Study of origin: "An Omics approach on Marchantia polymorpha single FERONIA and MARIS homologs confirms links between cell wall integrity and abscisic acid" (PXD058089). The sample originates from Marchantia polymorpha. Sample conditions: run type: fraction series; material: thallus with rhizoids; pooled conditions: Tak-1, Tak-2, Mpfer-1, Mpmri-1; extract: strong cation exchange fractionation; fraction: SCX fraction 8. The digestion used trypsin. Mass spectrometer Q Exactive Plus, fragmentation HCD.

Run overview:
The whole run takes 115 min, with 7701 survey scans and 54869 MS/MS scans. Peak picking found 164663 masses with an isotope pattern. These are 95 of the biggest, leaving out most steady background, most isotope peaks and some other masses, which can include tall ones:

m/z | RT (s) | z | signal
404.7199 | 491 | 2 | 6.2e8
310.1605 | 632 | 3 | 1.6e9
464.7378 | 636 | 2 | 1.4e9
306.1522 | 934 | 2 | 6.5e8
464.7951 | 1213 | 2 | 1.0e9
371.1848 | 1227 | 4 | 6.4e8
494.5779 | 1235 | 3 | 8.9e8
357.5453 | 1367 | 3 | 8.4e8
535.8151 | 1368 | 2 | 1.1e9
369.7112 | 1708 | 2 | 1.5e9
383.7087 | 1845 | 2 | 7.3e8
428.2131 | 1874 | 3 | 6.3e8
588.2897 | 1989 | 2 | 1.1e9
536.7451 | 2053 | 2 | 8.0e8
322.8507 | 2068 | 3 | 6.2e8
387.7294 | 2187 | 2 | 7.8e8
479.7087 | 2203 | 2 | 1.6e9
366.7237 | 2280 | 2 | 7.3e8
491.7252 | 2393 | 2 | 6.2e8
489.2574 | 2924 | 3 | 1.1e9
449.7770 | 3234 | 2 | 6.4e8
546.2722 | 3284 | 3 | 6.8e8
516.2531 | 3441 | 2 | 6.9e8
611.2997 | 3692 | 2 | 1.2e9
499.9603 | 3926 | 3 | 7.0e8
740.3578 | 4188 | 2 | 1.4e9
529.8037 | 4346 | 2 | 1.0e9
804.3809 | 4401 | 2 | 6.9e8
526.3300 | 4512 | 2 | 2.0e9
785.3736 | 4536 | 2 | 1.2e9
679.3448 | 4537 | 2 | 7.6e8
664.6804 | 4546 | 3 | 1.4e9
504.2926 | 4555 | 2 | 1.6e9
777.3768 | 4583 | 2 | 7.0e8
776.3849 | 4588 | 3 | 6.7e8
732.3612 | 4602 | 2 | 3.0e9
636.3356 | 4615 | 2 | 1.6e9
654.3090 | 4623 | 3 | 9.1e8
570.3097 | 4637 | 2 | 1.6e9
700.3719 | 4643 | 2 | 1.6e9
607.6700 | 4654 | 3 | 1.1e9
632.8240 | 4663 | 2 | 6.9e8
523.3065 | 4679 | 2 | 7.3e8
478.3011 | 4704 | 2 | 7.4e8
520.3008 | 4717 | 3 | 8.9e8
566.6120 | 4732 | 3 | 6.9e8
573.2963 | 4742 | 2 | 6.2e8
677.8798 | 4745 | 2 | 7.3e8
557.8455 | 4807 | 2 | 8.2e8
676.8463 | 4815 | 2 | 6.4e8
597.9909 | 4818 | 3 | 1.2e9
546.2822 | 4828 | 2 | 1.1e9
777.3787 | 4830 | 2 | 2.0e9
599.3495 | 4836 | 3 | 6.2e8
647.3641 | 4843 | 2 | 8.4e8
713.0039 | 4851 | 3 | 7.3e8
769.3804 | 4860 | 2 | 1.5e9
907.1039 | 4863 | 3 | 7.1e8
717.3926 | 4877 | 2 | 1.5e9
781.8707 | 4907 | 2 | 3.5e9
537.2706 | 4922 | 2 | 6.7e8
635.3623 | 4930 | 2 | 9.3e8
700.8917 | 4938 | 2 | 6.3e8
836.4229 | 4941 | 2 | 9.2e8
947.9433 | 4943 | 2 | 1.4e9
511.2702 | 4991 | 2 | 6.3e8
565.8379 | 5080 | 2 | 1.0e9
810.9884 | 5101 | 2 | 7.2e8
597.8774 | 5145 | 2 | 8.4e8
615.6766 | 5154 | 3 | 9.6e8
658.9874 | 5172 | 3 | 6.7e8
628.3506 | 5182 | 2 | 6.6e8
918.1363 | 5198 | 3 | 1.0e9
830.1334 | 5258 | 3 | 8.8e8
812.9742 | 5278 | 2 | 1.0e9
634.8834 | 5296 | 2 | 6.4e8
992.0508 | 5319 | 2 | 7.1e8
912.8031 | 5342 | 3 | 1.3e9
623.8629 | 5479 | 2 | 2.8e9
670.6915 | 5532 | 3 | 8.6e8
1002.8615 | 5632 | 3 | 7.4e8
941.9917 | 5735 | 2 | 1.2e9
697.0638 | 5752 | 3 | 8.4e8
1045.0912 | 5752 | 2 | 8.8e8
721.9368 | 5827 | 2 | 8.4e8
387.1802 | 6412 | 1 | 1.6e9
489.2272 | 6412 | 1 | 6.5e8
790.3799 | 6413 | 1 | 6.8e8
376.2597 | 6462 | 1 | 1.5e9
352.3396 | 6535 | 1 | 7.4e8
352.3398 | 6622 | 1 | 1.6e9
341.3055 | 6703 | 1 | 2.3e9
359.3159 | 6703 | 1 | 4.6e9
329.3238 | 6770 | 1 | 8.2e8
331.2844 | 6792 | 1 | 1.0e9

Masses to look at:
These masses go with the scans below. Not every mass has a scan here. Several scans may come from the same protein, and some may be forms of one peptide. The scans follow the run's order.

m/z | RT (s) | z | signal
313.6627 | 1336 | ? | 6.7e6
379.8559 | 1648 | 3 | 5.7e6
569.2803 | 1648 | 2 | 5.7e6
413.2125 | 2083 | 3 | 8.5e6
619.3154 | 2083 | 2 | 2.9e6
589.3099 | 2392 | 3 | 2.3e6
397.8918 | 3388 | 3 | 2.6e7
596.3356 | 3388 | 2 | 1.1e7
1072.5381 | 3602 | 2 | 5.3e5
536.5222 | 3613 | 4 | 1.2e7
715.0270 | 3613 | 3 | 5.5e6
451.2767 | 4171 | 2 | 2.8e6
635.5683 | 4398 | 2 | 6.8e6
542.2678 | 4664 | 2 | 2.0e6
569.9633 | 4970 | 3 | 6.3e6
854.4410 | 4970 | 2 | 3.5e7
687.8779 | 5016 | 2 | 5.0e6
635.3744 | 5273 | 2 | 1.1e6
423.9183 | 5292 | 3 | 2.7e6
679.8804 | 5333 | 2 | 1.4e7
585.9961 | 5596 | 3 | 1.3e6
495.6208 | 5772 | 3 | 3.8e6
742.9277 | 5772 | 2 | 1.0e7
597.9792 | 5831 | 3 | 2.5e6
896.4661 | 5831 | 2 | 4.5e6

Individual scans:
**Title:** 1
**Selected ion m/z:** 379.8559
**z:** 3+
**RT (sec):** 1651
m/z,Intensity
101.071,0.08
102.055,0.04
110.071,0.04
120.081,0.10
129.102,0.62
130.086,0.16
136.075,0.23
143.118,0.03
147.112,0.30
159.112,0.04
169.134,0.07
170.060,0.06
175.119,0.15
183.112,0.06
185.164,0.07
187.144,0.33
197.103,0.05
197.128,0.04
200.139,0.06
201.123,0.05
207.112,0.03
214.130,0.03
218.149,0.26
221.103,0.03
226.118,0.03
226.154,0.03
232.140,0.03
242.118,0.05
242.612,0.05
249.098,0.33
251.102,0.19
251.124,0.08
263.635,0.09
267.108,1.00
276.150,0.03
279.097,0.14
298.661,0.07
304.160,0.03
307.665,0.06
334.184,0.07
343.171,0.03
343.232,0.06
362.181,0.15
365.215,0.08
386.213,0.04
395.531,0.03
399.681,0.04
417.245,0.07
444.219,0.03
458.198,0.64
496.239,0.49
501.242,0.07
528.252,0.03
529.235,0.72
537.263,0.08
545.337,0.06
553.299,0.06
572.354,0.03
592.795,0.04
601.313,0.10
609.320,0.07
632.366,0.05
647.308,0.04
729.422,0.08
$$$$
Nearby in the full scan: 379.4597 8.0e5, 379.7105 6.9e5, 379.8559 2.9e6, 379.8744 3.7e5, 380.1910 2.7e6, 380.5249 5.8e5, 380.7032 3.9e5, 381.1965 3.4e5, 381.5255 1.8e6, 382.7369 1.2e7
Annotated peaks: 147.112 = y1 | 218.149 = y2 | 496.239 = y4 | 609.320 = y5 | 214.130 = b2 | 343.171 = b3 | 458.198 = b4 | 529.235 = b5 | 129.102 = y1-H2O | 130.086 = y1-NH3 | 200.139 = y2-H2O | 201.123 = y2-NH3 | 197.103 = b2-NH3 | 501.242 = a5 | 102.055 = imm(E) | 136.075 = imm(Y)
Top candidate: GREDAIDYAK (prob. 0.99)
Source protein: argininosuccinate synthase (AXG93_2982s1080, A0A176VXQ1)

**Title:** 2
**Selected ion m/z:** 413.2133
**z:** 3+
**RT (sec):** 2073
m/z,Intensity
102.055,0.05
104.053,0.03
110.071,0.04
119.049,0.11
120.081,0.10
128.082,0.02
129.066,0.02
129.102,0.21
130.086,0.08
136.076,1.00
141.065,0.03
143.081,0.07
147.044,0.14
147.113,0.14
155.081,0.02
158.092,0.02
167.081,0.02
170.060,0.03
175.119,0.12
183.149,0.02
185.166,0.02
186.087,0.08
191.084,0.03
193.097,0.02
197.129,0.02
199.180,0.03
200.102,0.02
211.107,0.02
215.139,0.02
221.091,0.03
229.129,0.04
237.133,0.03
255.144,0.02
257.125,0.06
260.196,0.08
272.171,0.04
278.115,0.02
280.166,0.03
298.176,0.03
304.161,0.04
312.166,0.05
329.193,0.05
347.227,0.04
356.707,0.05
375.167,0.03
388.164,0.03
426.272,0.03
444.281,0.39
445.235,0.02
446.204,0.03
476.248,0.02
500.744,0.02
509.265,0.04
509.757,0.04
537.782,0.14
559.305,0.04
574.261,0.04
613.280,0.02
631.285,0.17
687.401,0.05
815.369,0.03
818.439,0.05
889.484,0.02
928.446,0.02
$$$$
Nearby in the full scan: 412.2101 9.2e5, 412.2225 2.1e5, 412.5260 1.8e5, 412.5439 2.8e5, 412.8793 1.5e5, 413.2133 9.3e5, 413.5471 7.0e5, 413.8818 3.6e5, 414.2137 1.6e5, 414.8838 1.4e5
Annotated peaks: 147.113 = y1 | 260.196 = y2 | 347.227 = y3 | 444.281 = y4 | 559.305 = y5 | 687.401 = y6 | 818.439 = y7 | 889.484 = y8 | 509.265 = y10(2+) | 537.782 = y11(2+) | 221.091 = b2 | 278.115 = b3 | 446.204 = b9(2+) | 129.102 = y1-H2O | 130.086 = y1-NH3 | 426.272 = y4-H2O | 193.097 = a2 | 129.066 = internal GA | 143.081 = internal AA | 186.087 = internal GGA | 200.102 = internal GAA | 257.125 = internal GGAA | 280.166 = internal PSL-H2O | 298.176 = internal PSL | 375.167 = internal MKD | 104.053 = imm(M) | 136.076 = imm(Y)
Top candidate: YGGAAMKDPSLK (prob. 0.99)
Source protein: acetylglutamate kinase (AXG93_2752s1960, A0A176VTP7)

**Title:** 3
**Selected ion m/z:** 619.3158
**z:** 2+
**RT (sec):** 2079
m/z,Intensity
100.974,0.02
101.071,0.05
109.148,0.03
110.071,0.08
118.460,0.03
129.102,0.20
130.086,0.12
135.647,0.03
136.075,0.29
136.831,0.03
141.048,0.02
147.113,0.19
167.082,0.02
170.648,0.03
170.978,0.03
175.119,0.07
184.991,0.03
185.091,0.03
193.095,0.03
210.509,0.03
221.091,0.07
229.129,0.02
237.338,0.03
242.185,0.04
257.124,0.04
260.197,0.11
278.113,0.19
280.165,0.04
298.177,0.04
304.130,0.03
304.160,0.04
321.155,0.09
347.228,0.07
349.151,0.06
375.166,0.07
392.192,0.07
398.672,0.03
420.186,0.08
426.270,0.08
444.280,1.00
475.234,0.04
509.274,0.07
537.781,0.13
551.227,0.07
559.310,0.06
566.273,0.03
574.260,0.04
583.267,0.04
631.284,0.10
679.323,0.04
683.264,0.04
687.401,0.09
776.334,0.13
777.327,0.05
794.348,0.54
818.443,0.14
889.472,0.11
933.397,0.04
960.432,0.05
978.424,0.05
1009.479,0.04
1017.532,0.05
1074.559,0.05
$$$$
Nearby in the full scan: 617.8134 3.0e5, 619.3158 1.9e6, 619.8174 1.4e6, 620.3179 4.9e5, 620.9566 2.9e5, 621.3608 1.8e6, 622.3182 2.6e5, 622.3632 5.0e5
Same neutral mass as scan 2, in a different charge state and at about the same time. Shared peaks include that scan's y3, y4, y5, y6, y7, y8, y10(2+) and y11(2+).
Annotated peaks: 147.113 = y1 | 260.197 = y2 | 347.228 = y3 | 444.280 = y4 | 559.310 = y5 | 687.401 = y6 | 818.443 = y7 | 889.472 = y8 | 1017.532 = y10 | 509.274 = y10(2+) | 1074.559 = y11 | 537.781 = y11(2+) | 221.091 = b2 | 278.113 = b3 | 349.151 = b4 | 420.186 = b5 | 551.227 = b6 | 679.323 = b7 | 794.348 = b8 | 978.424 = b10 | 129.102 = y1-H2O | 130.086 = y1-NH3 | 242.185 = y2-H2O | 426.270 = y4-H2O | 776.334 = b8-H2O | 777.327 = b8-NH3 | 193.095 = a2 | 321.155 = a4 | 392.192 = a5 | 167.082 = internal PS-H2O | 185.091 = internal PS | 257.124 = internal GGAA | 280.165 = internal PSL-H2O | 298.177 = internal PSL | 375.166 = internal MKD | 136.075 = imm(Y)
Top candidate: YGGAAMKDPSLK (prob. 0.99)
Source protein: acetylglutamate kinase (AXG93_2752s1960, A0A176VTP7)

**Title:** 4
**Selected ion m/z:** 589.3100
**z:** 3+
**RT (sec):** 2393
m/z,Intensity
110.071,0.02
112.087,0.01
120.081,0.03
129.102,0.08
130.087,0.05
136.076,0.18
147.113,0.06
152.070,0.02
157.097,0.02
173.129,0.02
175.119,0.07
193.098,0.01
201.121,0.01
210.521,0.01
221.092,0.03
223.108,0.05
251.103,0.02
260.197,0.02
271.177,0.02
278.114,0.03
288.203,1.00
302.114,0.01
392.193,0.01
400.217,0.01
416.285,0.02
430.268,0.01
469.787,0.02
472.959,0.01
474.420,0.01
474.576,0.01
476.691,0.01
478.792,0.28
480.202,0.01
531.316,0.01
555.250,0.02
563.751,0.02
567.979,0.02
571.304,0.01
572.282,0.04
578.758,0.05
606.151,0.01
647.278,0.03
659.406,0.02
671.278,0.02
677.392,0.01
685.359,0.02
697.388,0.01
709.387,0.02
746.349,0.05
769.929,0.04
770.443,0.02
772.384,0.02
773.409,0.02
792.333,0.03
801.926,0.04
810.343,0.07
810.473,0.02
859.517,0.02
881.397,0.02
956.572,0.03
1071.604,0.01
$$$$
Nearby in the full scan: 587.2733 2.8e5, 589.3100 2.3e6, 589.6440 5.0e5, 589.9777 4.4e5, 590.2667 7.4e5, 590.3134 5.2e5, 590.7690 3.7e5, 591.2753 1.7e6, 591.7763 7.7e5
Relative to scan 2, the neutral mass is about 528.29 Da heavier. Shared peaks include that scan's b2, b3, y1 and y2. Moved by the same mass, divided by the ion's charge: that scan's y10(2+) to 773.409 (y15(2+) here), y11(2+) to 801.926 (y16(2+) here).
Annotated peaks: 147.113 = y1 | 260.197 = y2 | 416.285 = y4 | 531.316 = y5 | 659.406 = y6 | 859.517 = y8 | 430.268 = y8(2+) | 956.572 = y9 | 478.792 = y9(2+) | 1071.604 = y10 | 709.387 = y13(2+) | 773.409 = y15(2+) | 801.926 = y16(2+) | 221.092 = b2 | 278.114 = b3 | 810.343 = b8 | 129.102 = y1-H2O | 130.087 = y1-NH3 | 469.787 = y9-H2O(2+) | 677.392 = y13-CH4SO(2+) | 769.929 = y16-CH4SO(2+) | 746.349 = b8-CH4SO | 792.333 = b8-H2O | 193.098 = a2 | 567.979 = precursor-CH4SO(3+) | 400.217 = internal KDGV | 136.076 = imm(Y)
Top candidate: YGGAAM(+15.99)KDPSLKDGVIK (prob. 0.99)
Source protein: acetylglutamate kinase (AXG93_2752s1960, A0A176VTP7)

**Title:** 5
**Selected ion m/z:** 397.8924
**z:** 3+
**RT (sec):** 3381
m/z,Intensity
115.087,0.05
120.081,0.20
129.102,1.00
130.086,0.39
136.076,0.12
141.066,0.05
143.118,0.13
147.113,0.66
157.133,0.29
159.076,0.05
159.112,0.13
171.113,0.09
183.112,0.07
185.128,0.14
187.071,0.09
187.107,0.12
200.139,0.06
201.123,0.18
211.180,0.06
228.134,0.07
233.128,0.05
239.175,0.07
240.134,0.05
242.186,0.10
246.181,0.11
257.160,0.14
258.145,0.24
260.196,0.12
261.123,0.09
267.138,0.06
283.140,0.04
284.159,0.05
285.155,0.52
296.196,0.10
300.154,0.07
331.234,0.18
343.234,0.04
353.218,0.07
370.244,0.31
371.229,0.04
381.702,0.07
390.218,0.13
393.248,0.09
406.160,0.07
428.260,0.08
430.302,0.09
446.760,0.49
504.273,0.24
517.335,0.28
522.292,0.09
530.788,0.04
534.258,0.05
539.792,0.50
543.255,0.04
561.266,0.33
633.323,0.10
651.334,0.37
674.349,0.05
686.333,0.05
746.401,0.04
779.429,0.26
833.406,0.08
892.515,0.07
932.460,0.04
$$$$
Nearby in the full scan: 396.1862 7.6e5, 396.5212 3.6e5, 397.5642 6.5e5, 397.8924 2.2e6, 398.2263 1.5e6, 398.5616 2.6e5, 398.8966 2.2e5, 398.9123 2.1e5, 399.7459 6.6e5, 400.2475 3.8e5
Annotated peaks: 147.113 = y1 | 246.181 = y2 | 393.248 = y3 | 522.292 = y4 | 651.334 = y5 | 779.429 = y6 | 390.218 = y6(2+) | 892.515 = y7 | 446.760 = y7(2+) | 504.273 = y8(2+) | 539.792 = y9(2+) | 185.128 = b2 | 300.154 = b3 | 129.102 = y1-H2O | 130.086 = y1-NH3 | 633.323 = y5-H2O | 381.702 = y6-NH3(2+) | 530.788 = y9-H2O(2+) | 157.133 = a2 | 159.076 = internal AD-CO | 187.071 = internal AD | 240.134 = internal KE-H2O | 242.186 = internal LK | 258.145 = internal KE | 353.218 = internal LKE-H2O | 371.229 = internal LKE | 406.160 = internal EEF | 534.258 = internal KEEF | 120.081 = imm(F)
Top candidate: IADLKEEFVK (prob. 0.99)
Source protein: argininosuccinate synthase (AXG93_2982s1080, A0A176VXQ1)

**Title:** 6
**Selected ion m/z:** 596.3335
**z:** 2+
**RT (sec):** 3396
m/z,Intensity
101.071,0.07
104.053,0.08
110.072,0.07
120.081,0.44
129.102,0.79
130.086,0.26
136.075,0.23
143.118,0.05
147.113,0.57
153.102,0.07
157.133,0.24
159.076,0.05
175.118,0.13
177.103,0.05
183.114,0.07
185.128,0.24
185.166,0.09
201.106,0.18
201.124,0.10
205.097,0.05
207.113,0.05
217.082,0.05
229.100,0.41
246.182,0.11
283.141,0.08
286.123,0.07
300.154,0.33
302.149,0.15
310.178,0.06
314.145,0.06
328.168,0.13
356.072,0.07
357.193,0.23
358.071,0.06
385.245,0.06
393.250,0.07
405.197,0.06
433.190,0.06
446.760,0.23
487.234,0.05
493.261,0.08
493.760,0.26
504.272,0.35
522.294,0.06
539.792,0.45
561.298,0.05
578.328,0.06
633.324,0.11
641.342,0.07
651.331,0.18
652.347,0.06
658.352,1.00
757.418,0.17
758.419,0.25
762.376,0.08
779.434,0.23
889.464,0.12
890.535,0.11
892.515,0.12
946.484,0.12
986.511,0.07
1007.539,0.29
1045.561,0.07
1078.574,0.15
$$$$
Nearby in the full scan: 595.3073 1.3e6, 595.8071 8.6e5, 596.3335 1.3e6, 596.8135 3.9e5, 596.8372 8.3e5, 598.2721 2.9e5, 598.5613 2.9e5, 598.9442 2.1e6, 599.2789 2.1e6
The same neutral mass as scan 5, in a different charge state and at about the same time. The peaks in common include scan 5's y3, y4, y5, y6, y7, y7(2+), y8(2+) and y9(2+).
Annotated peaks: 147.113 = y1 | 246.182 = y2 | 393.250 = y3 | 522.294 = y4 | 651.331 = y5 | 779.434 = y6 | 892.515 = y7 | 446.760 = y7(2+) | 1007.539 = y8 | 504.272 = y8(2+) | 1078.574 = y9 | 539.792 = y9(2+) | 185.128 = b2 | 300.154 = b3 | 946.484 = b8 | 1045.561 = b9 | 129.102 = y1-H2O | 130.086 = y1-NH3 | 633.324 = y5-H2O | 157.133 = a2 | 120.081 = imm(F)
Top candidate: IADLKEEFVK (prob. 0.99)
Source protein: argininosuccinate synthase (AXG93_2982s1080, A0A176VXQ1)
Likely interfering peptide: FGPMVPNGGSVK [z=2] - 205.097 = b2 | 302.149 = b3 | 433.190 = b4 | 561.298 = y6 | 658.352 = y7 | 757.418 = y8

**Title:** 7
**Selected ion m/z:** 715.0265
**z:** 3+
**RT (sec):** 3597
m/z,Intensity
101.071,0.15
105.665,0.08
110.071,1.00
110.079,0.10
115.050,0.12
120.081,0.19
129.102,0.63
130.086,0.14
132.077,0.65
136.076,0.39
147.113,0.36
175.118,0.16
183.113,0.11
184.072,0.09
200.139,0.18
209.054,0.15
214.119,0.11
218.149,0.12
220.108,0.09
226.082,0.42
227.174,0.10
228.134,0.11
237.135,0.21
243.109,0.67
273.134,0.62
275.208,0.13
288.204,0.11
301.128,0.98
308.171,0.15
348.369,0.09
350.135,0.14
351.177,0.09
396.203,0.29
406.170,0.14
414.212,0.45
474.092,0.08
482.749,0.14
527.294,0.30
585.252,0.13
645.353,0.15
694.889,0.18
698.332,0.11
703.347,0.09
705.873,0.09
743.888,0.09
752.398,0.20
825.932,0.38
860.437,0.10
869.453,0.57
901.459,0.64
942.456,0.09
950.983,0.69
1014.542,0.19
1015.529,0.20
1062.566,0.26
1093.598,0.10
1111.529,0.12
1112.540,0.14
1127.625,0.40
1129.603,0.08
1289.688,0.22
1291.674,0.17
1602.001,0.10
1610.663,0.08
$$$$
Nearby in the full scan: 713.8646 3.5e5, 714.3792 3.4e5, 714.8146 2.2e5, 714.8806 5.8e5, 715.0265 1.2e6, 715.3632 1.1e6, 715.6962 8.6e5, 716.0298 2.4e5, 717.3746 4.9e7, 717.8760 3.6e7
Annotated peaks: 147.113 = y1 | 275.208 = y2 | 1062.566 = y9 | 1289.688 = y11 | 645.353 = y11(2+) | 694.889 = y12(2+) | 752.398 = y13(2+) | 825.932 = y14(2+) | 869.453 = y15(2+) | 950.983 = y16(2+) | 243.109 = b2 | 406.170 = b3 | 129.102 = y1-H2O | 130.086 = y1-NH3 | 743.888 = y13-NH3(2+) | 860.437 = y15-H2O(2+) | 942.456 = y16-NH3(2+) | 226.082 = b2-NH3 | 350.135 = internal SFD | 101.071 = imm(Q) | 120.081 = imm(F) | 136.076 = imm(Y)
Top candidate: NQYSFDVNIDSNKTEIKK (prob. 0.99)
Source protein: Large ribosomal subunit protein uL23c (rpl23, A0A2Z6DTB6)

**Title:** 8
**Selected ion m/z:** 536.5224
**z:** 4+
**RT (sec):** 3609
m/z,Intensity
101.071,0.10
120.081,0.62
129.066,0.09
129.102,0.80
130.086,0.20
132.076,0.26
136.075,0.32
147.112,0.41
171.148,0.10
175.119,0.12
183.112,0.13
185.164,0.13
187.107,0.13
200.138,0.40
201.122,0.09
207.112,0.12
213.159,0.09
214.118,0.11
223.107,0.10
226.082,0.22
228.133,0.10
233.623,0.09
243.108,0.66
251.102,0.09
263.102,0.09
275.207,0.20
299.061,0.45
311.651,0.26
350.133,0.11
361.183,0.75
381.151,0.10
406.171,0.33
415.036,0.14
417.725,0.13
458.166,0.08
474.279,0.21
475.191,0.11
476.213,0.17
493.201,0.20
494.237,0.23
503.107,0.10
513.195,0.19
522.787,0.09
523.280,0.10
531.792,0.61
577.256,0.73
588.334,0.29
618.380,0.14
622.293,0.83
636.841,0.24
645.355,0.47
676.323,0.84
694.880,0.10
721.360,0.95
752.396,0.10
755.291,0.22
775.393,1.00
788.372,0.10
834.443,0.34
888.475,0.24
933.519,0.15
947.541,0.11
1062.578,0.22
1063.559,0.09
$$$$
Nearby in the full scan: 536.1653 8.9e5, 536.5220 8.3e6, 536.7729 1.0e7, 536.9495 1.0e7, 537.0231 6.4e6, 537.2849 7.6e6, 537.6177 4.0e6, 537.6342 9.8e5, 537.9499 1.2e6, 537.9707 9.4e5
The same neutral mass as scan 7, in a different charge state and at about the same time. Shared peaks include scan 7's b2, b3, y1, y2, y9, y11(2+) and y13(2+).
Annotated peaks: 147.112 = y1 | 275.207 = y2 | 618.380 = y5 | 947.541 = y8 | 474.279 = y8(2+) | 1062.578 = y9 | 531.792 = y9(2+) | 588.334 = y10(2+) | 645.355 = y11(2+) | 752.396 = y13(2+) | 243.108 = b2 | 406.171 = b3 | 493.201 = b4 | 755.291 = b6 | 129.102 = y1-H2O | 130.086 = y1-NH3 | 522.787 = y9-H2O(2+) | 523.280 = y9-NH3(2+) | 636.841 = y11-NH3(2+) | 226.082 = b2-NH3 | 475.191 = b4-H2O | 350.133 = internal SFD | 476.213 = internal FDVN | 513.195 = internal YSFD | 101.071 = imm(Q) | 120.081 = imm(F) | 136.075 = imm(Y)
Top candidate: NQYSFDVNIDSNKTEIKK (prob. 0.99)
Source protein: Large ribosomal subunit protein uL23c (rpl23, A0A2Z6DTB6)
Likely interfering peptide: HQDIQVIVVTDGER [z=3] - 175.119 = y1 | 361.183 = y3 | 381.151 = b3 | 494.237 = b4 | 577.256 = y5 | 622.293 = b5 | 676.323 = y6 | 721.360 = b6 | 775.393 = y7 | 834.443 = b7 | 888.475 = y8

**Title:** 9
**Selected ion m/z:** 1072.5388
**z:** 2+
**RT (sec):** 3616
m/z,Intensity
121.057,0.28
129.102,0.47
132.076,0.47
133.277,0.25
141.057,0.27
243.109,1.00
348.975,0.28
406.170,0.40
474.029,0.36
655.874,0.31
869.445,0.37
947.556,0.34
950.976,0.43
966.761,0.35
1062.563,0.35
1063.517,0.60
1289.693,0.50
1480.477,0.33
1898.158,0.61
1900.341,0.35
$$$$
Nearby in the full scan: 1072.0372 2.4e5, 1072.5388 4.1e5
Annotated peaks: 947.556 = y8 | 1062.563 = y9 | 1289.693 = y11 | 869.445 = y15(2+) | 950.976 = y16(2+) | 243.109 = b2 | 406.170 = b3 | 129.102 = y1-H2O | 1063.517 = precursor-NH3(2+)
Top candidate: NQYSFDVNIDSNKTEIKK with an M+1 precursor (prob. 0.90)
Source protein: Large ribosomal subunit protein uL23c (rpl23, A0A2Z6DTB6)

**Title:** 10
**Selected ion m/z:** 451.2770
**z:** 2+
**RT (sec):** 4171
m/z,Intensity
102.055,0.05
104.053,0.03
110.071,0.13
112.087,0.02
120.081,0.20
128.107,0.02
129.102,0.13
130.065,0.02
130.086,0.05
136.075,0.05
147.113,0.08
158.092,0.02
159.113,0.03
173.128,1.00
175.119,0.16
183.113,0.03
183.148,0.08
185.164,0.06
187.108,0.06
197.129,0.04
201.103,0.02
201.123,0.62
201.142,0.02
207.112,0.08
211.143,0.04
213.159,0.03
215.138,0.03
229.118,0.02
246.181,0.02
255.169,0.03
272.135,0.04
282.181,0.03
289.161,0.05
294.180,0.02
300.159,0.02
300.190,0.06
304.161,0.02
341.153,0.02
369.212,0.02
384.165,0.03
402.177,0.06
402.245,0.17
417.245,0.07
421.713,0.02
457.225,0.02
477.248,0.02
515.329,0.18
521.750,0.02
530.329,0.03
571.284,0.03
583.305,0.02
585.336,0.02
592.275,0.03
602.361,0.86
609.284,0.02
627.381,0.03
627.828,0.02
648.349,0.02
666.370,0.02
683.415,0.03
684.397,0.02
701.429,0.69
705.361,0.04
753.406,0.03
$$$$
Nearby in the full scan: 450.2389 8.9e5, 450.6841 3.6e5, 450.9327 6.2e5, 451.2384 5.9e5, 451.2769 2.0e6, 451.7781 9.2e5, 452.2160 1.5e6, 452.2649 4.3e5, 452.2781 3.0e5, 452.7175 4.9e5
Annotated peaks: 175.119 = y1 | 289.161 = y2 | 402.245 = y3 | 515.329 = y4 | 602.361 = y5 | 701.429 = y6 | 201.123 = b2 | 300.190 = b3 | 158.092 = y1-NH3 | 272.135 = y2-NH3 | 585.336 = y5-NH3 | 683.415 = y6-H2O | 684.397 = y6-NH3 | 183.113 = b2-H2O | 282.181 = b3-H2O | 369.212 = b4-H2O | 173.128 = a2 | 159.113 = internal VS-CO | 185.164 = internal LV-CO | 187.108 = internal VS | 213.159 = internal LV | 112.087 = imm(R-NH3)
Top candidate: SLVSLINR (prob. 0.99)
Source protein: acetylglutamate kinase (AXG93_2752s1960, A0A176VTP7)

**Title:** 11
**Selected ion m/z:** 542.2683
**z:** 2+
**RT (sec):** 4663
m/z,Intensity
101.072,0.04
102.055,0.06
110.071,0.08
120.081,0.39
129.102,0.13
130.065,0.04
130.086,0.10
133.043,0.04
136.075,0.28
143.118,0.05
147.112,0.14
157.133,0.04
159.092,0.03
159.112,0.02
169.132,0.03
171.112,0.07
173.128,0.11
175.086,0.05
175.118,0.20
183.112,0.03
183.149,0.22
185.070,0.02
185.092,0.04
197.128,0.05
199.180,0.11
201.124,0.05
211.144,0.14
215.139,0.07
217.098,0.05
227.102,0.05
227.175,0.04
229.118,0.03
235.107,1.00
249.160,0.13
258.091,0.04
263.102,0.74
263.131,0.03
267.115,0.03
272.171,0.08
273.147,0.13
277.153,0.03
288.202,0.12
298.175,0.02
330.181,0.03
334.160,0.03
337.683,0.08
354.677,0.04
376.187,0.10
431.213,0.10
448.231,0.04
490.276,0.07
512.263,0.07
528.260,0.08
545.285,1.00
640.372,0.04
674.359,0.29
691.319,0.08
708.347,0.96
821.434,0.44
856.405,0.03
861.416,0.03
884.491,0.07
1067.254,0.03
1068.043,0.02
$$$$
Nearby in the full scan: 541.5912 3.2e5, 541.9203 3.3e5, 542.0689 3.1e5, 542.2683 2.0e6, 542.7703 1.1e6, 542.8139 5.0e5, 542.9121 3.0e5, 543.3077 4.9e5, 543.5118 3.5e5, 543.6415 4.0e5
Annotated peaks: 175.118 = y1 | 288.202 = y2 | 448.231 = y3 | 545.285 = y4 | 273.147 = y4(2+) | 708.347 = y5 | 354.677 = y5(2+) | 821.434 = y6 | 263.102 = b2 | 376.187 = b3 | 528.260 = y4-NH3 | 691.319 = y5-NH3 | 235.107 = a2 | 249.160 = internal IY-CO | 258.091 = internal PC(+57.02) | 277.153 = internal IY | 120.081 = imm(F) | 133.043 = imm(C(cam)) | 136.075 = imm(Y)
Top candidate: DFIYPC(+57.02)LR (prob. 0.99)
Source protein: argininosuccinate synthase (AXG93_2982s1080, A0A176VXQ1)
Likely interfering peptide: SLPIPSPAFR [z=2] - 201.124 = b2 | 298.175 = b3 | 490.276 = y4 | 674.359 = y6 | 884.491 = y8

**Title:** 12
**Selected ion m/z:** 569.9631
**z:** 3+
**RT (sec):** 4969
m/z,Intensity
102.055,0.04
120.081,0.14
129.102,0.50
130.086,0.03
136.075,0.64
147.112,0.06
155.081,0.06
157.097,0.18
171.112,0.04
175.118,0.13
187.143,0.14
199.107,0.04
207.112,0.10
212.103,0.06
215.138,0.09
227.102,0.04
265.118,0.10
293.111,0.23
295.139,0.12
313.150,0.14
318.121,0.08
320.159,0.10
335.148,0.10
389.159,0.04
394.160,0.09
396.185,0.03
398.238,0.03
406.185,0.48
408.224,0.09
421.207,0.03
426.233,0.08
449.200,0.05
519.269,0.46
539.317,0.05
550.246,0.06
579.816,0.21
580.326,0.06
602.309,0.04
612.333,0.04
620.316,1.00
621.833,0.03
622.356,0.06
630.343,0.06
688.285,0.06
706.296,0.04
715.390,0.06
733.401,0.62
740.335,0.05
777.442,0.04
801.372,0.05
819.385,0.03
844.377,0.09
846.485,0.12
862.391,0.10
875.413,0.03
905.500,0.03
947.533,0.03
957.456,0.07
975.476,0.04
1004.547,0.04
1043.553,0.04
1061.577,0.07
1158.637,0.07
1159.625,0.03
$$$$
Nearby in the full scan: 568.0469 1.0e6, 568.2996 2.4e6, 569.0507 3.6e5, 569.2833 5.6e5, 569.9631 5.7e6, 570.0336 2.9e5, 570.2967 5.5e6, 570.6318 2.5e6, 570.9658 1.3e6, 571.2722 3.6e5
Annotated peaks: 175.118 = y1 | 335.148 = y2 | 406.185 = y3 | 519.269 = y4 | 620.316 = y5 | 733.401 = y6 | 846.485 = y7 | 947.533 = y8 | 1004.547 = y9 | 1061.577 = y10 | 579.816 = y11(2+) | 630.343 = y12(2+) | 157.097 = b2 | 320.159 = b3 | 449.200 = b4 | 550.246 = b5 | 862.391 = b9 | 975.476 = b10 | 318.121 = y2-NH3 | 389.159 = y3-NH3 | 602.309 = y5-H2O | 715.390 = y6-H2O | 621.833 = y12-NH3(2+) | 844.377 = b9-H2O | 957.456 = b10-H2O | 129.102 = a2 | 421.207 = a4 | 155.081 = internal PG | 171.112 = internal TP-CO | 187.143 = internal TI-CO | 199.107 = internal TP | 212.103 = internal PGG | 215.138 = internal TI | 265.118 = internal YE-CO | 293.111 = internal YE | 313.150 = internal TPGG | 394.160 = internal YET | 426.233 = internal PGGTI | 539.317 = internal PGGTIL | 102.055 = imm(E) | 136.075 = imm(Y)
Top candidate: GVYETPGGTILTLAC(+57.02)R (prob. 0.99)
Source protein: argininosuccinate synthase (AXG93_2982s1080, A0A176VXQ1)

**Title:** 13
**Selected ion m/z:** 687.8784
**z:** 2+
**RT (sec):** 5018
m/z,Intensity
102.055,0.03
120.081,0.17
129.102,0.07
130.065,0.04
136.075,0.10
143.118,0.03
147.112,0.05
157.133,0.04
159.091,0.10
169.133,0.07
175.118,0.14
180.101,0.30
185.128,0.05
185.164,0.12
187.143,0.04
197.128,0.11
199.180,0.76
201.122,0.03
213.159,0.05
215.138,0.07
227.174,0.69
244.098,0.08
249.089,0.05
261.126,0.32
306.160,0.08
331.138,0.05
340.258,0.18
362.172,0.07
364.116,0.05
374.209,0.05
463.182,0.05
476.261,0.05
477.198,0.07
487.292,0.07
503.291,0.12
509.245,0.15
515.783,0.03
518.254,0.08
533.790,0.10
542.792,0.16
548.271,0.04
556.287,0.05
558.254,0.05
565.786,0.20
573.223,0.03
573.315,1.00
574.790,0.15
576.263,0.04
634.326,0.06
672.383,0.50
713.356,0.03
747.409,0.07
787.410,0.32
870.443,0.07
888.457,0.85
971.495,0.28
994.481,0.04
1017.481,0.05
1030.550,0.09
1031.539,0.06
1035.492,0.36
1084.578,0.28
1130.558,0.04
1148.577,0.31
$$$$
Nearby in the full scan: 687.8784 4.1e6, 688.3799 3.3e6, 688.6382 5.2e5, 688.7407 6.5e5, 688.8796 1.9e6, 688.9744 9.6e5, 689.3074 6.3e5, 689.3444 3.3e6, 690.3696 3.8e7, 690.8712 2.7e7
Annotated peaks: 175.118 = y1 | 306.160 = y2 | 476.261 = y4 | 573.315 = y5 | 672.383 = y6 | 787.410 = y7 | 888.457 = y8 | 1035.492 = y9 | 518.254 = y9(2+) | 1148.577 = y10 | 574.790 = y10(2+) | 227.174 = b2 | 340.258 = b3 | 487.292 = b4 | 556.287 = y5-NH3 | 870.443 = y8-H2O | 971.495 = y9-CH4SO | 1017.481 = y9-H2O | 509.245 = y9-H2O(2+) | 1084.578 = y10-CH4SO | 1130.558 = y10-H2O | 542.792 = y10-CH4SO(2+) | 565.786 = y10-H2O(2+) | 199.180 = a2 | 169.133 = internal VP-CO | 197.128 = internal VP | 249.089 = internal M(+15.99)T | 261.126 = internal LM(+15.99) | 362.172 = internal LM(+15.99)T | 364.116 = internal M(+15.99)TD | 374.209 = internal ILM(+15.99) | 463.182 = internal M(+15.99)TDV | 477.198 = internal LM(+15.99)TD
Top candidate: LILM(+15.99)TDVPGLMR (prob. 0.99)
Source protein: acetylglutamate kinase (AXG93_2752s1960, A0A176VTP7)

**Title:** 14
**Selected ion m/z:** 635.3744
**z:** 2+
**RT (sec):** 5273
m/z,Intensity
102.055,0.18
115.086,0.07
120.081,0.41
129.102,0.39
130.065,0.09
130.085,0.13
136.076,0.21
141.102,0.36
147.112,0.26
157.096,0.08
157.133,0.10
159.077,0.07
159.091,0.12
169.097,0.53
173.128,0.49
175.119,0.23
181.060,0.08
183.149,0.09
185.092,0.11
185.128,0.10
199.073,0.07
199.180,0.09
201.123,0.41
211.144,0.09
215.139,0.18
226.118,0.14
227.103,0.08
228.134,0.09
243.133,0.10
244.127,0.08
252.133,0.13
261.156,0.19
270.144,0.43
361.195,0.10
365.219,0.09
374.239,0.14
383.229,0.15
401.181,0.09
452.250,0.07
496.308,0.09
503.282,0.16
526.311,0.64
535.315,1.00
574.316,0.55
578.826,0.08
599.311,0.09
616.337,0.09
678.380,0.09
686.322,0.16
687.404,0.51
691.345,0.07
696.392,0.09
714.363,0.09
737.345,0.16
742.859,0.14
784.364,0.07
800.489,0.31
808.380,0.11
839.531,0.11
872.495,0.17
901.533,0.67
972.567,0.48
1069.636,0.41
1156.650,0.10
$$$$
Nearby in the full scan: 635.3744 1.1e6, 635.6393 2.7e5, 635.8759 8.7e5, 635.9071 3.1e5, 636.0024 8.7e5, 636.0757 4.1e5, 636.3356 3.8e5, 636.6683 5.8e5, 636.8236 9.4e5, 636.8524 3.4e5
Annotated peaks: 147.112 = y1 | 261.156 = y2 | 374.239 = y3 | 503.282 = y4 | 574.316 = y5 | 687.404 = y6 | 800.489 = y7 | 901.533 = y8 | 972.567 = y9 | 1069.636 = y10 | 535.315 = y10(2+) | 1156.650 = y11 | 578.826 = y11(2+) | 201.123 = b2 | 129.102 = y1-H2O | 130.085 = y1-NH3 | 244.127 = y2-NH3 | 526.311 = y10-H2O(2+) | 452.250 = b5-H2O | 173.128 = a2 | 141.102 = internal PA-CO | 157.096 = internal SP-CO | 157.133 = internal LA-CO | 169.097 = internal PA | 185.092 = internal SP | 185.128 = internal LA | 215.139 = internal TL | 228.134 = internal LN | 243.133 = internal EL | 252.133 = internal PAT-H2O | 270.144 = internal PAT | 383.229 = internal PATL | 102.055 = imm(E)
Top candidate: ISPATLLAELNK (prob. 0.99)
Source protein: argininosuccinate synthase (AXG93_2982s1080, A0A176VXQ1)

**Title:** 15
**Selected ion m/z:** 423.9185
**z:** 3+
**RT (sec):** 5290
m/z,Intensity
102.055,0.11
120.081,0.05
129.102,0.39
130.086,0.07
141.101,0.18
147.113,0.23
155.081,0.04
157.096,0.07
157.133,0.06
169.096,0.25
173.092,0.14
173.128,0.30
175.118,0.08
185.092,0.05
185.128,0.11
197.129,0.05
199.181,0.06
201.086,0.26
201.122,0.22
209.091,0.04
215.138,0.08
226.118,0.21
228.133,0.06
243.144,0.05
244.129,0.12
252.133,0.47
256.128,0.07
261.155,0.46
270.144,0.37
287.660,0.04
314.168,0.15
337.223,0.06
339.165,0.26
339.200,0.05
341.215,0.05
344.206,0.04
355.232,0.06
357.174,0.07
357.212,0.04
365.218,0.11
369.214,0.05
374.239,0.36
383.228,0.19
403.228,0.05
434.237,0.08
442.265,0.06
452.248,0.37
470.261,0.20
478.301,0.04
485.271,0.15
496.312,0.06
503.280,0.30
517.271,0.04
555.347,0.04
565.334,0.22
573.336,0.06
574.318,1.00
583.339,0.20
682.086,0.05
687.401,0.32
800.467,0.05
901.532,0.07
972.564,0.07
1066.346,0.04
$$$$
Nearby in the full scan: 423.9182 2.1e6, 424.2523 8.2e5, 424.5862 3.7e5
Same neutral mass as scan 14, in a different charge state and at about the same time. The peaks in common include that scan's y1, y2, y3, y4, y5, y6, y8 and y9.
Annotated peaks: 147.113 = y1 | 261.155 = y2 | 374.239 = y3 | 503.280 = y4 | 574.318 = y5 | 287.660 = y5(2+) | 687.401 = y6 | 344.206 = y6(2+) | 901.532 = y8 | 972.564 = y9 | 201.122 = b2 | 369.214 = b4 | 470.261 = b5 | 583.339 = b6 | 129.102 = y1-H2O | 130.086 = y1-NH3 | 243.144 = y2-H2O | 244.129 = y2-NH3 | 357.212 = y3-NH3 | 485.271 = y4-H2O | 442.265 = y8-H2O(2+) | 452.248 = b5-H2O | 565.334 = b6-H2O | 173.128 = a2 | 341.215 = a4 | 555.347 = a6 | 141.101 = internal PA-CO | 155.081 = internal AT-H2O | 157.096 = internal SP-CO | 157.133 = internal LA-CO | 169.096 = internal PA | 173.092 = internal AT | 185.092 = internal SP | 185.128 = internal LA | 197.129 = internal TL-H2O | 201.086 = internal AE | 215.138 = internal TL | 228.133 = internal LN | 252.133 = internal PAT-H2O | 256.128 = internal SPA | 270.144 = internal PAT | 314.168 = internal LAE | 339.165 = internal ELN-H2O | 357.174 = internal ELN | 383.228 = internal PATL | 496.312 = internal PATLL | 102.055 = imm(E)
Top candidate: ISPATLLAELNK (prob. 0.99)
Source protein: argininosuccinate synthase (AXG93_2982s1080, A0A176VXQ1)

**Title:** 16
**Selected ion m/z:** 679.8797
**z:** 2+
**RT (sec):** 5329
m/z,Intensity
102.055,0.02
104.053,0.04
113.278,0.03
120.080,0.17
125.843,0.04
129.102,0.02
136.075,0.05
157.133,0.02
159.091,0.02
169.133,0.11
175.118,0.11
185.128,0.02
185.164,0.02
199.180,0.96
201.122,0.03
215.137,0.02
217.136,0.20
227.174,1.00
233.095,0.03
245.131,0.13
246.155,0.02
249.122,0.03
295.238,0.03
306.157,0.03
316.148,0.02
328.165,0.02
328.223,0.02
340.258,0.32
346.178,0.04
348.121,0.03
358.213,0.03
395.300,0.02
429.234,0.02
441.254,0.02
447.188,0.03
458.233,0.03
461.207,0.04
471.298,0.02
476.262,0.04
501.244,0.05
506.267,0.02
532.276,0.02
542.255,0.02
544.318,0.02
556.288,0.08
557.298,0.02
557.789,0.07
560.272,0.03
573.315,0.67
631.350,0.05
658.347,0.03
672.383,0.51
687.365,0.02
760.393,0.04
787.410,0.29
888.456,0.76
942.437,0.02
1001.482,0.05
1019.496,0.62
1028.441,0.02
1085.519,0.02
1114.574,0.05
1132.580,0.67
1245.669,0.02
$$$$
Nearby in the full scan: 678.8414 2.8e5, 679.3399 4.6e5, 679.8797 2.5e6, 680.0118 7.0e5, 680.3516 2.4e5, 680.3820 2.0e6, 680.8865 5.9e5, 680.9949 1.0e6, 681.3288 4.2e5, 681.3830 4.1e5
Relative to scan 13, this peptide measures about 16.00 Da lighter. The peaks in common include scan 13's b3, y1, y2, y4, y5, y6, y7 and y8. Moved by the same mass: that scan's b4 to 471.298, y9 to 1019.496, y10 to 1132.580.
Annotated peaks: 175.118 = y1 | 306.157 = y2 | 476.262 = y4 | 573.315 = y5 | 672.383 = y6 | 787.410 = y7 | 888.456 = y8 | 1019.496 = y9 | 1132.580 = y10 | 1245.669 = y11 | 227.174 = b2 | 340.258 = b3 | 471.298 = b4 | 687.365 = b6 | 556.288 = y5-NH3 | 1001.482 = y9-H2O | 501.244 = y9-H2O(2+) | 1114.574 = y10-H2O | 557.789 = y10-H2O(2+) | 199.180 = a2 | 217.136 = internal LM-CO | 233.095 = internal MT | 245.131 = internal LM | 316.148 = internal TDV | 328.165 = internal LMT-H2O | 346.178 = internal LMT | 348.121 = internal MTD | 358.213 = internal ILM | 447.188 = internal MTDV | 461.207 = internal LMTD | 104.053 = imm(M)
Top candidate: LILMTDVPGLMR (prob. 0.99)
Source protein: acetylglutamate kinase (AXG93_2752s1960, A0A176VTP7)

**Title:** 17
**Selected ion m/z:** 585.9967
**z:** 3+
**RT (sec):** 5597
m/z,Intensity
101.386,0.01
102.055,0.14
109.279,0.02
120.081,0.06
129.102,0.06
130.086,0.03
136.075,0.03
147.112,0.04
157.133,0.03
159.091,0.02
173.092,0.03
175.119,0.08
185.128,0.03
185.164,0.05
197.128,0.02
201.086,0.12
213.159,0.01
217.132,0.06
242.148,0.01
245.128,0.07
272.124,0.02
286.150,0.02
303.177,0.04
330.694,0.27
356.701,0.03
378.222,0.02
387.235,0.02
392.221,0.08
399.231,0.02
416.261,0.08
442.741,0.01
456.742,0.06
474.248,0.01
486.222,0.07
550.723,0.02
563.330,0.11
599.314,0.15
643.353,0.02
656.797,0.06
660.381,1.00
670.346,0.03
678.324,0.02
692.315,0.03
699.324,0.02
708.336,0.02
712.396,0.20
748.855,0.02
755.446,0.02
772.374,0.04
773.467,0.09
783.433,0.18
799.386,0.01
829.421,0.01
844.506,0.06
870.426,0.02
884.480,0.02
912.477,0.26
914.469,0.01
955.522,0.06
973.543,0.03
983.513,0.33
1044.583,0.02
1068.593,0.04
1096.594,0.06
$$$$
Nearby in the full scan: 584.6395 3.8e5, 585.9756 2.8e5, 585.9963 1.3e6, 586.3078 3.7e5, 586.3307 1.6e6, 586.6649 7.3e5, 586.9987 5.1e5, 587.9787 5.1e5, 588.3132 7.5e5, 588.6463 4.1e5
Annotated peaks: 175.119 = y1 | 303.177 = y2 | 416.261 = y3 | 563.330 = y4 | 660.381 = y5 | 330.694 = y5(2+) | 773.467 = y6 | 387.235 = y6(2+) | 844.506 = y7 | 973.543 = y8 | 1044.583 = y9 | 599.314 = b5 | 712.396 = b6 | 356.701 = b6(2+) | 783.433 = b7 | 392.221 = b7(2+) | 912.477 = b8 | 456.742 = b8(2+) | 983.513 = b9 | 1096.594 = b10 | 286.150 = y2-NH3 | 399.231 = y3-NH3 | 643.353 = y5-NH3 | 884.480 = a8 | 955.522 = a9 | 157.133 = internal LA-CO | 173.092 = internal AE-CO | 185.128 = internal LA | 201.086 = internal AE | 217.132 = internal PF-CO | 242.148 = internal IQ | 245.128 = internal PF | 272.124 = internal AEA | 102.055 = imm(E) | 120.081 = imm(F)
Top candidate: DRVDILAEALPFIQR (prob. 0.99)
Source protein: acetylglutamate kinase (AXG93_2752s1960, A0A176VTP7)

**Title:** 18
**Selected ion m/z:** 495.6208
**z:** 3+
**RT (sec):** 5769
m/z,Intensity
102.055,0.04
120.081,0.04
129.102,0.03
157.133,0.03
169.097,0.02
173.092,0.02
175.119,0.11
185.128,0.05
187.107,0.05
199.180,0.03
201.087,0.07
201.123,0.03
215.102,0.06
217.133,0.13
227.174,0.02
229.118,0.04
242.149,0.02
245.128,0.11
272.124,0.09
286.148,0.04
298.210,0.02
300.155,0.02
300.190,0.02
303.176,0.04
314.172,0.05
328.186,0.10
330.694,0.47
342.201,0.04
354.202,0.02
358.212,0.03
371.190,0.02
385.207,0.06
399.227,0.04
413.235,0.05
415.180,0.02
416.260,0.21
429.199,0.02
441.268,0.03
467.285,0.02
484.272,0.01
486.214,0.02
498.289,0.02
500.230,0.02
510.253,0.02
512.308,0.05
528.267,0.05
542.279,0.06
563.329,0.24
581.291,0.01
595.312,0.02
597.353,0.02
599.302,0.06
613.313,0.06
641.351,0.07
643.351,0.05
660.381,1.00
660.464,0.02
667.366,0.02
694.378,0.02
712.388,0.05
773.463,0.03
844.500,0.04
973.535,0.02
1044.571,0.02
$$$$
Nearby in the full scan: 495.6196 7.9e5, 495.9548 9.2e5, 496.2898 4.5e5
Compared with scan 17, this peptide measures about 271.13 Da lighter. The peaks in common include that scan's y3, y4, y5, y5(2+), y6, y7, y8 and y9. Moved by the same mass: scan 17's b5 to 328.186 (b3 here), b6 to 441.268 (b4 here), b7 to 512.308 (b5 here), b8 to 641.351 (b6 here), b9 to 712.388 (b7 here).
Annotated peaks: 175.119 = y1 | 303.176 = y2 | 416.260 = y3 | 563.329 = y4 | 660.381 = y5 | 330.694 = y5(2+) | 773.463 = y6 | 844.500 = y7 | 973.535 = y8 | 1044.571 = y9 | 215.102 = b2 | 328.186 = b3 | 441.268 = b4 | 512.308 = b5 | 641.351 = b6 | 712.388 = b7 | 286.148 = y2-NH3 | 643.351 = y5-NH3 | 694.378 = b7-H2O | 187.107 = a2 | 300.190 = a3 | 157.133 = internal LA-CO | 173.092 = internal AE-CO | 185.128 = internal LA | 199.180 = internal IL-CO | 201.087 = internal AE | 201.123 = internal DI-CO | 217.133 = internal PF-CO | 227.174 = internal IL | 229.118 = internal DI | 242.149 = internal IQ | 245.128 = internal PF | 272.124 = internal AEA | 298.210 = internal ILA | 314.172 = internal LAE | 342.201 = internal DIL | 358.212 = internal LPF | 385.207 = internal LAEA | 413.235 = internal DILA | 102.055 = imm(E) | 120.081 = imm(F)
Top candidate: VDILAEALPFIQR (prob. 0.99)
Source protein: acetylglutamate kinase (AXG93_2752s1960, A0A176VTP7)

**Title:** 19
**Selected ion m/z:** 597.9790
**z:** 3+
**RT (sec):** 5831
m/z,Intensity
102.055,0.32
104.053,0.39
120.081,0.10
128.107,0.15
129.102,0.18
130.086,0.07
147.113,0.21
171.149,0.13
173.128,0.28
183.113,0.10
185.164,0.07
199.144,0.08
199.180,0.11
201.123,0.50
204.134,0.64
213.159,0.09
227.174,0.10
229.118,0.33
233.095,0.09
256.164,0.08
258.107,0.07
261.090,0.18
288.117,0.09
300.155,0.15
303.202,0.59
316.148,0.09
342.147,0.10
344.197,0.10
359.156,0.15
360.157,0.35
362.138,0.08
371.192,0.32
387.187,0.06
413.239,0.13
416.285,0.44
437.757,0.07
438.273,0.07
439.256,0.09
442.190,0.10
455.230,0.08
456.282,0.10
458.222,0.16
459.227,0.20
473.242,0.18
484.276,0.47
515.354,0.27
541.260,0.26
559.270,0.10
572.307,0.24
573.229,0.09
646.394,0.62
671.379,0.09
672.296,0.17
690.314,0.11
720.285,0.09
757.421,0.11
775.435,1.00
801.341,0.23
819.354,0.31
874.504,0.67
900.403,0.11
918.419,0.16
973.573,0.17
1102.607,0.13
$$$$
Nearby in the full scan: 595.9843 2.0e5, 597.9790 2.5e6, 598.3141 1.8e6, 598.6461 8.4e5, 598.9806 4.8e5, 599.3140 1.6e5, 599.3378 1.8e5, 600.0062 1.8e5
Annotated peaks: 147.113 = y1 | 204.134 = y2 | 303.202 = y3 | 416.285 = y4 | 515.354 = y5 | 646.394 = y6 | 775.435 = y7 | 874.504 = y8 | 437.757 = y8(2+) | 973.573 = y9 | 1102.607 = y10 | 201.123 = b2 | 316.148 = b3 | 387.187 = b4 | 458.222 = b5 | 559.270 = b6 | 690.314 = b7 | 819.354 = b8 | 918.419 = b9 | 129.102 = y1-H2O | 130.086 = y1-NH3 | 757.421 = y7-H2O | 183.113 = b2-H2O | 541.260 = b6-H2O | 672.296 = b7-H2O | 801.341 = b8-H2O | 900.403 = b9-H2O | 173.128 = a2 | 171.149 = internal VV-CO | 185.164 = internal VL-CO | 199.144 = internal VV | 213.159 = internal VL | 229.118 = internal EV | 233.095 = internal TM | 258.107 = internal DAA | 261.090 = internal ME | 288.117 = internal TDA | 342.147 = internal MEV-H2O | 344.197 = internal MVL | 359.156 = internal TDAA | 360.157 = internal MEV | 362.138 = internal TME | 459.227 = internal MEVV | 473.242 = internal EMVL | 102.055 = imm(E) | 104.053 = imm(M)
Top candidate: VTDAATMEVVEMVLVGK (prob. 0.99)
Source protein: acetylglutamate kinase (AXG93_2752s1960, A0A176VTP7)

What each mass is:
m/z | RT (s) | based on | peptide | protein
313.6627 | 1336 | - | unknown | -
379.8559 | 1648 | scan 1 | GREDAIDYAK | argininosuccinate synthase (A0A176VXQ1)
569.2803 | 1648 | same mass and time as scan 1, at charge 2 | GREDAIDYAK | argininosuccinate synthase (A0A176VXQ1)
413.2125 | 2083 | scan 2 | YGGAAMKDPSLK | acetylglutamate kinase (A0A176VTP7)
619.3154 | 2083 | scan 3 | YGGAAMKDPSLK | acetylglutamate kinase (A0A176VTP7)
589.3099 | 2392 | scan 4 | YGGAAM(+15.99)KDPSLKDGVIK | acetylglutamate kinase (A0A176VTP7)
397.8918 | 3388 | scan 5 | IADLKEEFVK | argininosuccinate synthase (A0A176VXQ1)
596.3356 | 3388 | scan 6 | IADLKEEFVK | argininosuccinate synthase (A0A176VXQ1)
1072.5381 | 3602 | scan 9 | NQYSFDVNIDSNKTEIKK with an M+1 precursor | rpl23
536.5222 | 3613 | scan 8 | NQYSFDVNIDSNKTEIKK | rpl23
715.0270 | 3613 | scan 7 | NQYSFDVNIDSNKTEIKK | rpl23
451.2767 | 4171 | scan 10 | SLVSLINR | acetylglutamate kinase (A0A176VTP7)
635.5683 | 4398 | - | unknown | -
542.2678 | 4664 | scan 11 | DFIYPC(+57.02)LR | argininosuccinate synthase (A0A176VXQ1)
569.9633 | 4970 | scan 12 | GVYETPGGTILTLAC(+57.02)R | argininosuccinate synthase (A0A176VXQ1)
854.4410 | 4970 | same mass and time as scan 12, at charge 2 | GVYETPGGTILTLAC(+57.02)R | argininosuccinate synthase (A0A176VXQ1)
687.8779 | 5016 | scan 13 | LILM(+15.99)TDVPGLMR | acetylglutamate kinase (A0A176VTP7)
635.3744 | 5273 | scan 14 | ISPATLLAELNK | argininosuccinate synthase (A0A176VXQ1)
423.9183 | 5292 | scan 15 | ISPATLLAELNK | argininosuccinate synthase (A0A176VXQ1)
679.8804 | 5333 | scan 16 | LILMTDVPGLMR | acetylglutamate kinase (A0A176VTP7)
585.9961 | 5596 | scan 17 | DRVDILAEALPFIQR | acetylglutamate kinase (A0A176VTP7)
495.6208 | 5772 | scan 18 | VDILAEALPFIQR | acetylglutamate kinase (A0A176VTP7)
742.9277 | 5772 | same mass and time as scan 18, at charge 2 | VDILAEALPFIQR | acetylglutamate kinase (A0A176VTP7)
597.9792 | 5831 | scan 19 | VTDAATMEVVEMVLVGK | acetylglutamate kinase (A0A176VTP7)
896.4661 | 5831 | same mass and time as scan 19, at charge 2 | VTDAATMEVVEMVLVGK | acetylglutamate kinase (A0A176VTP7)

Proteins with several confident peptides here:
- Scans 1, 5, 6, 11, 12, 14 and 15: 5 peptides of argininosuccinate synthase (AXG93_2982s1080, A0A176VXQ1). These scans cover residues 164-181, 279-288, 374-385 and 409-424 of its 541 residues.
- Scans 2, 3, 4, 10, 13, 16, 17, 18 and 19: 7 peptides of acetylglutamate kinase (AXG93_2752s1960, A0A176VTP7). These scans cover residues 71-85, 95-111, 152-168, 172-179 and 262-273 of its 371 residues.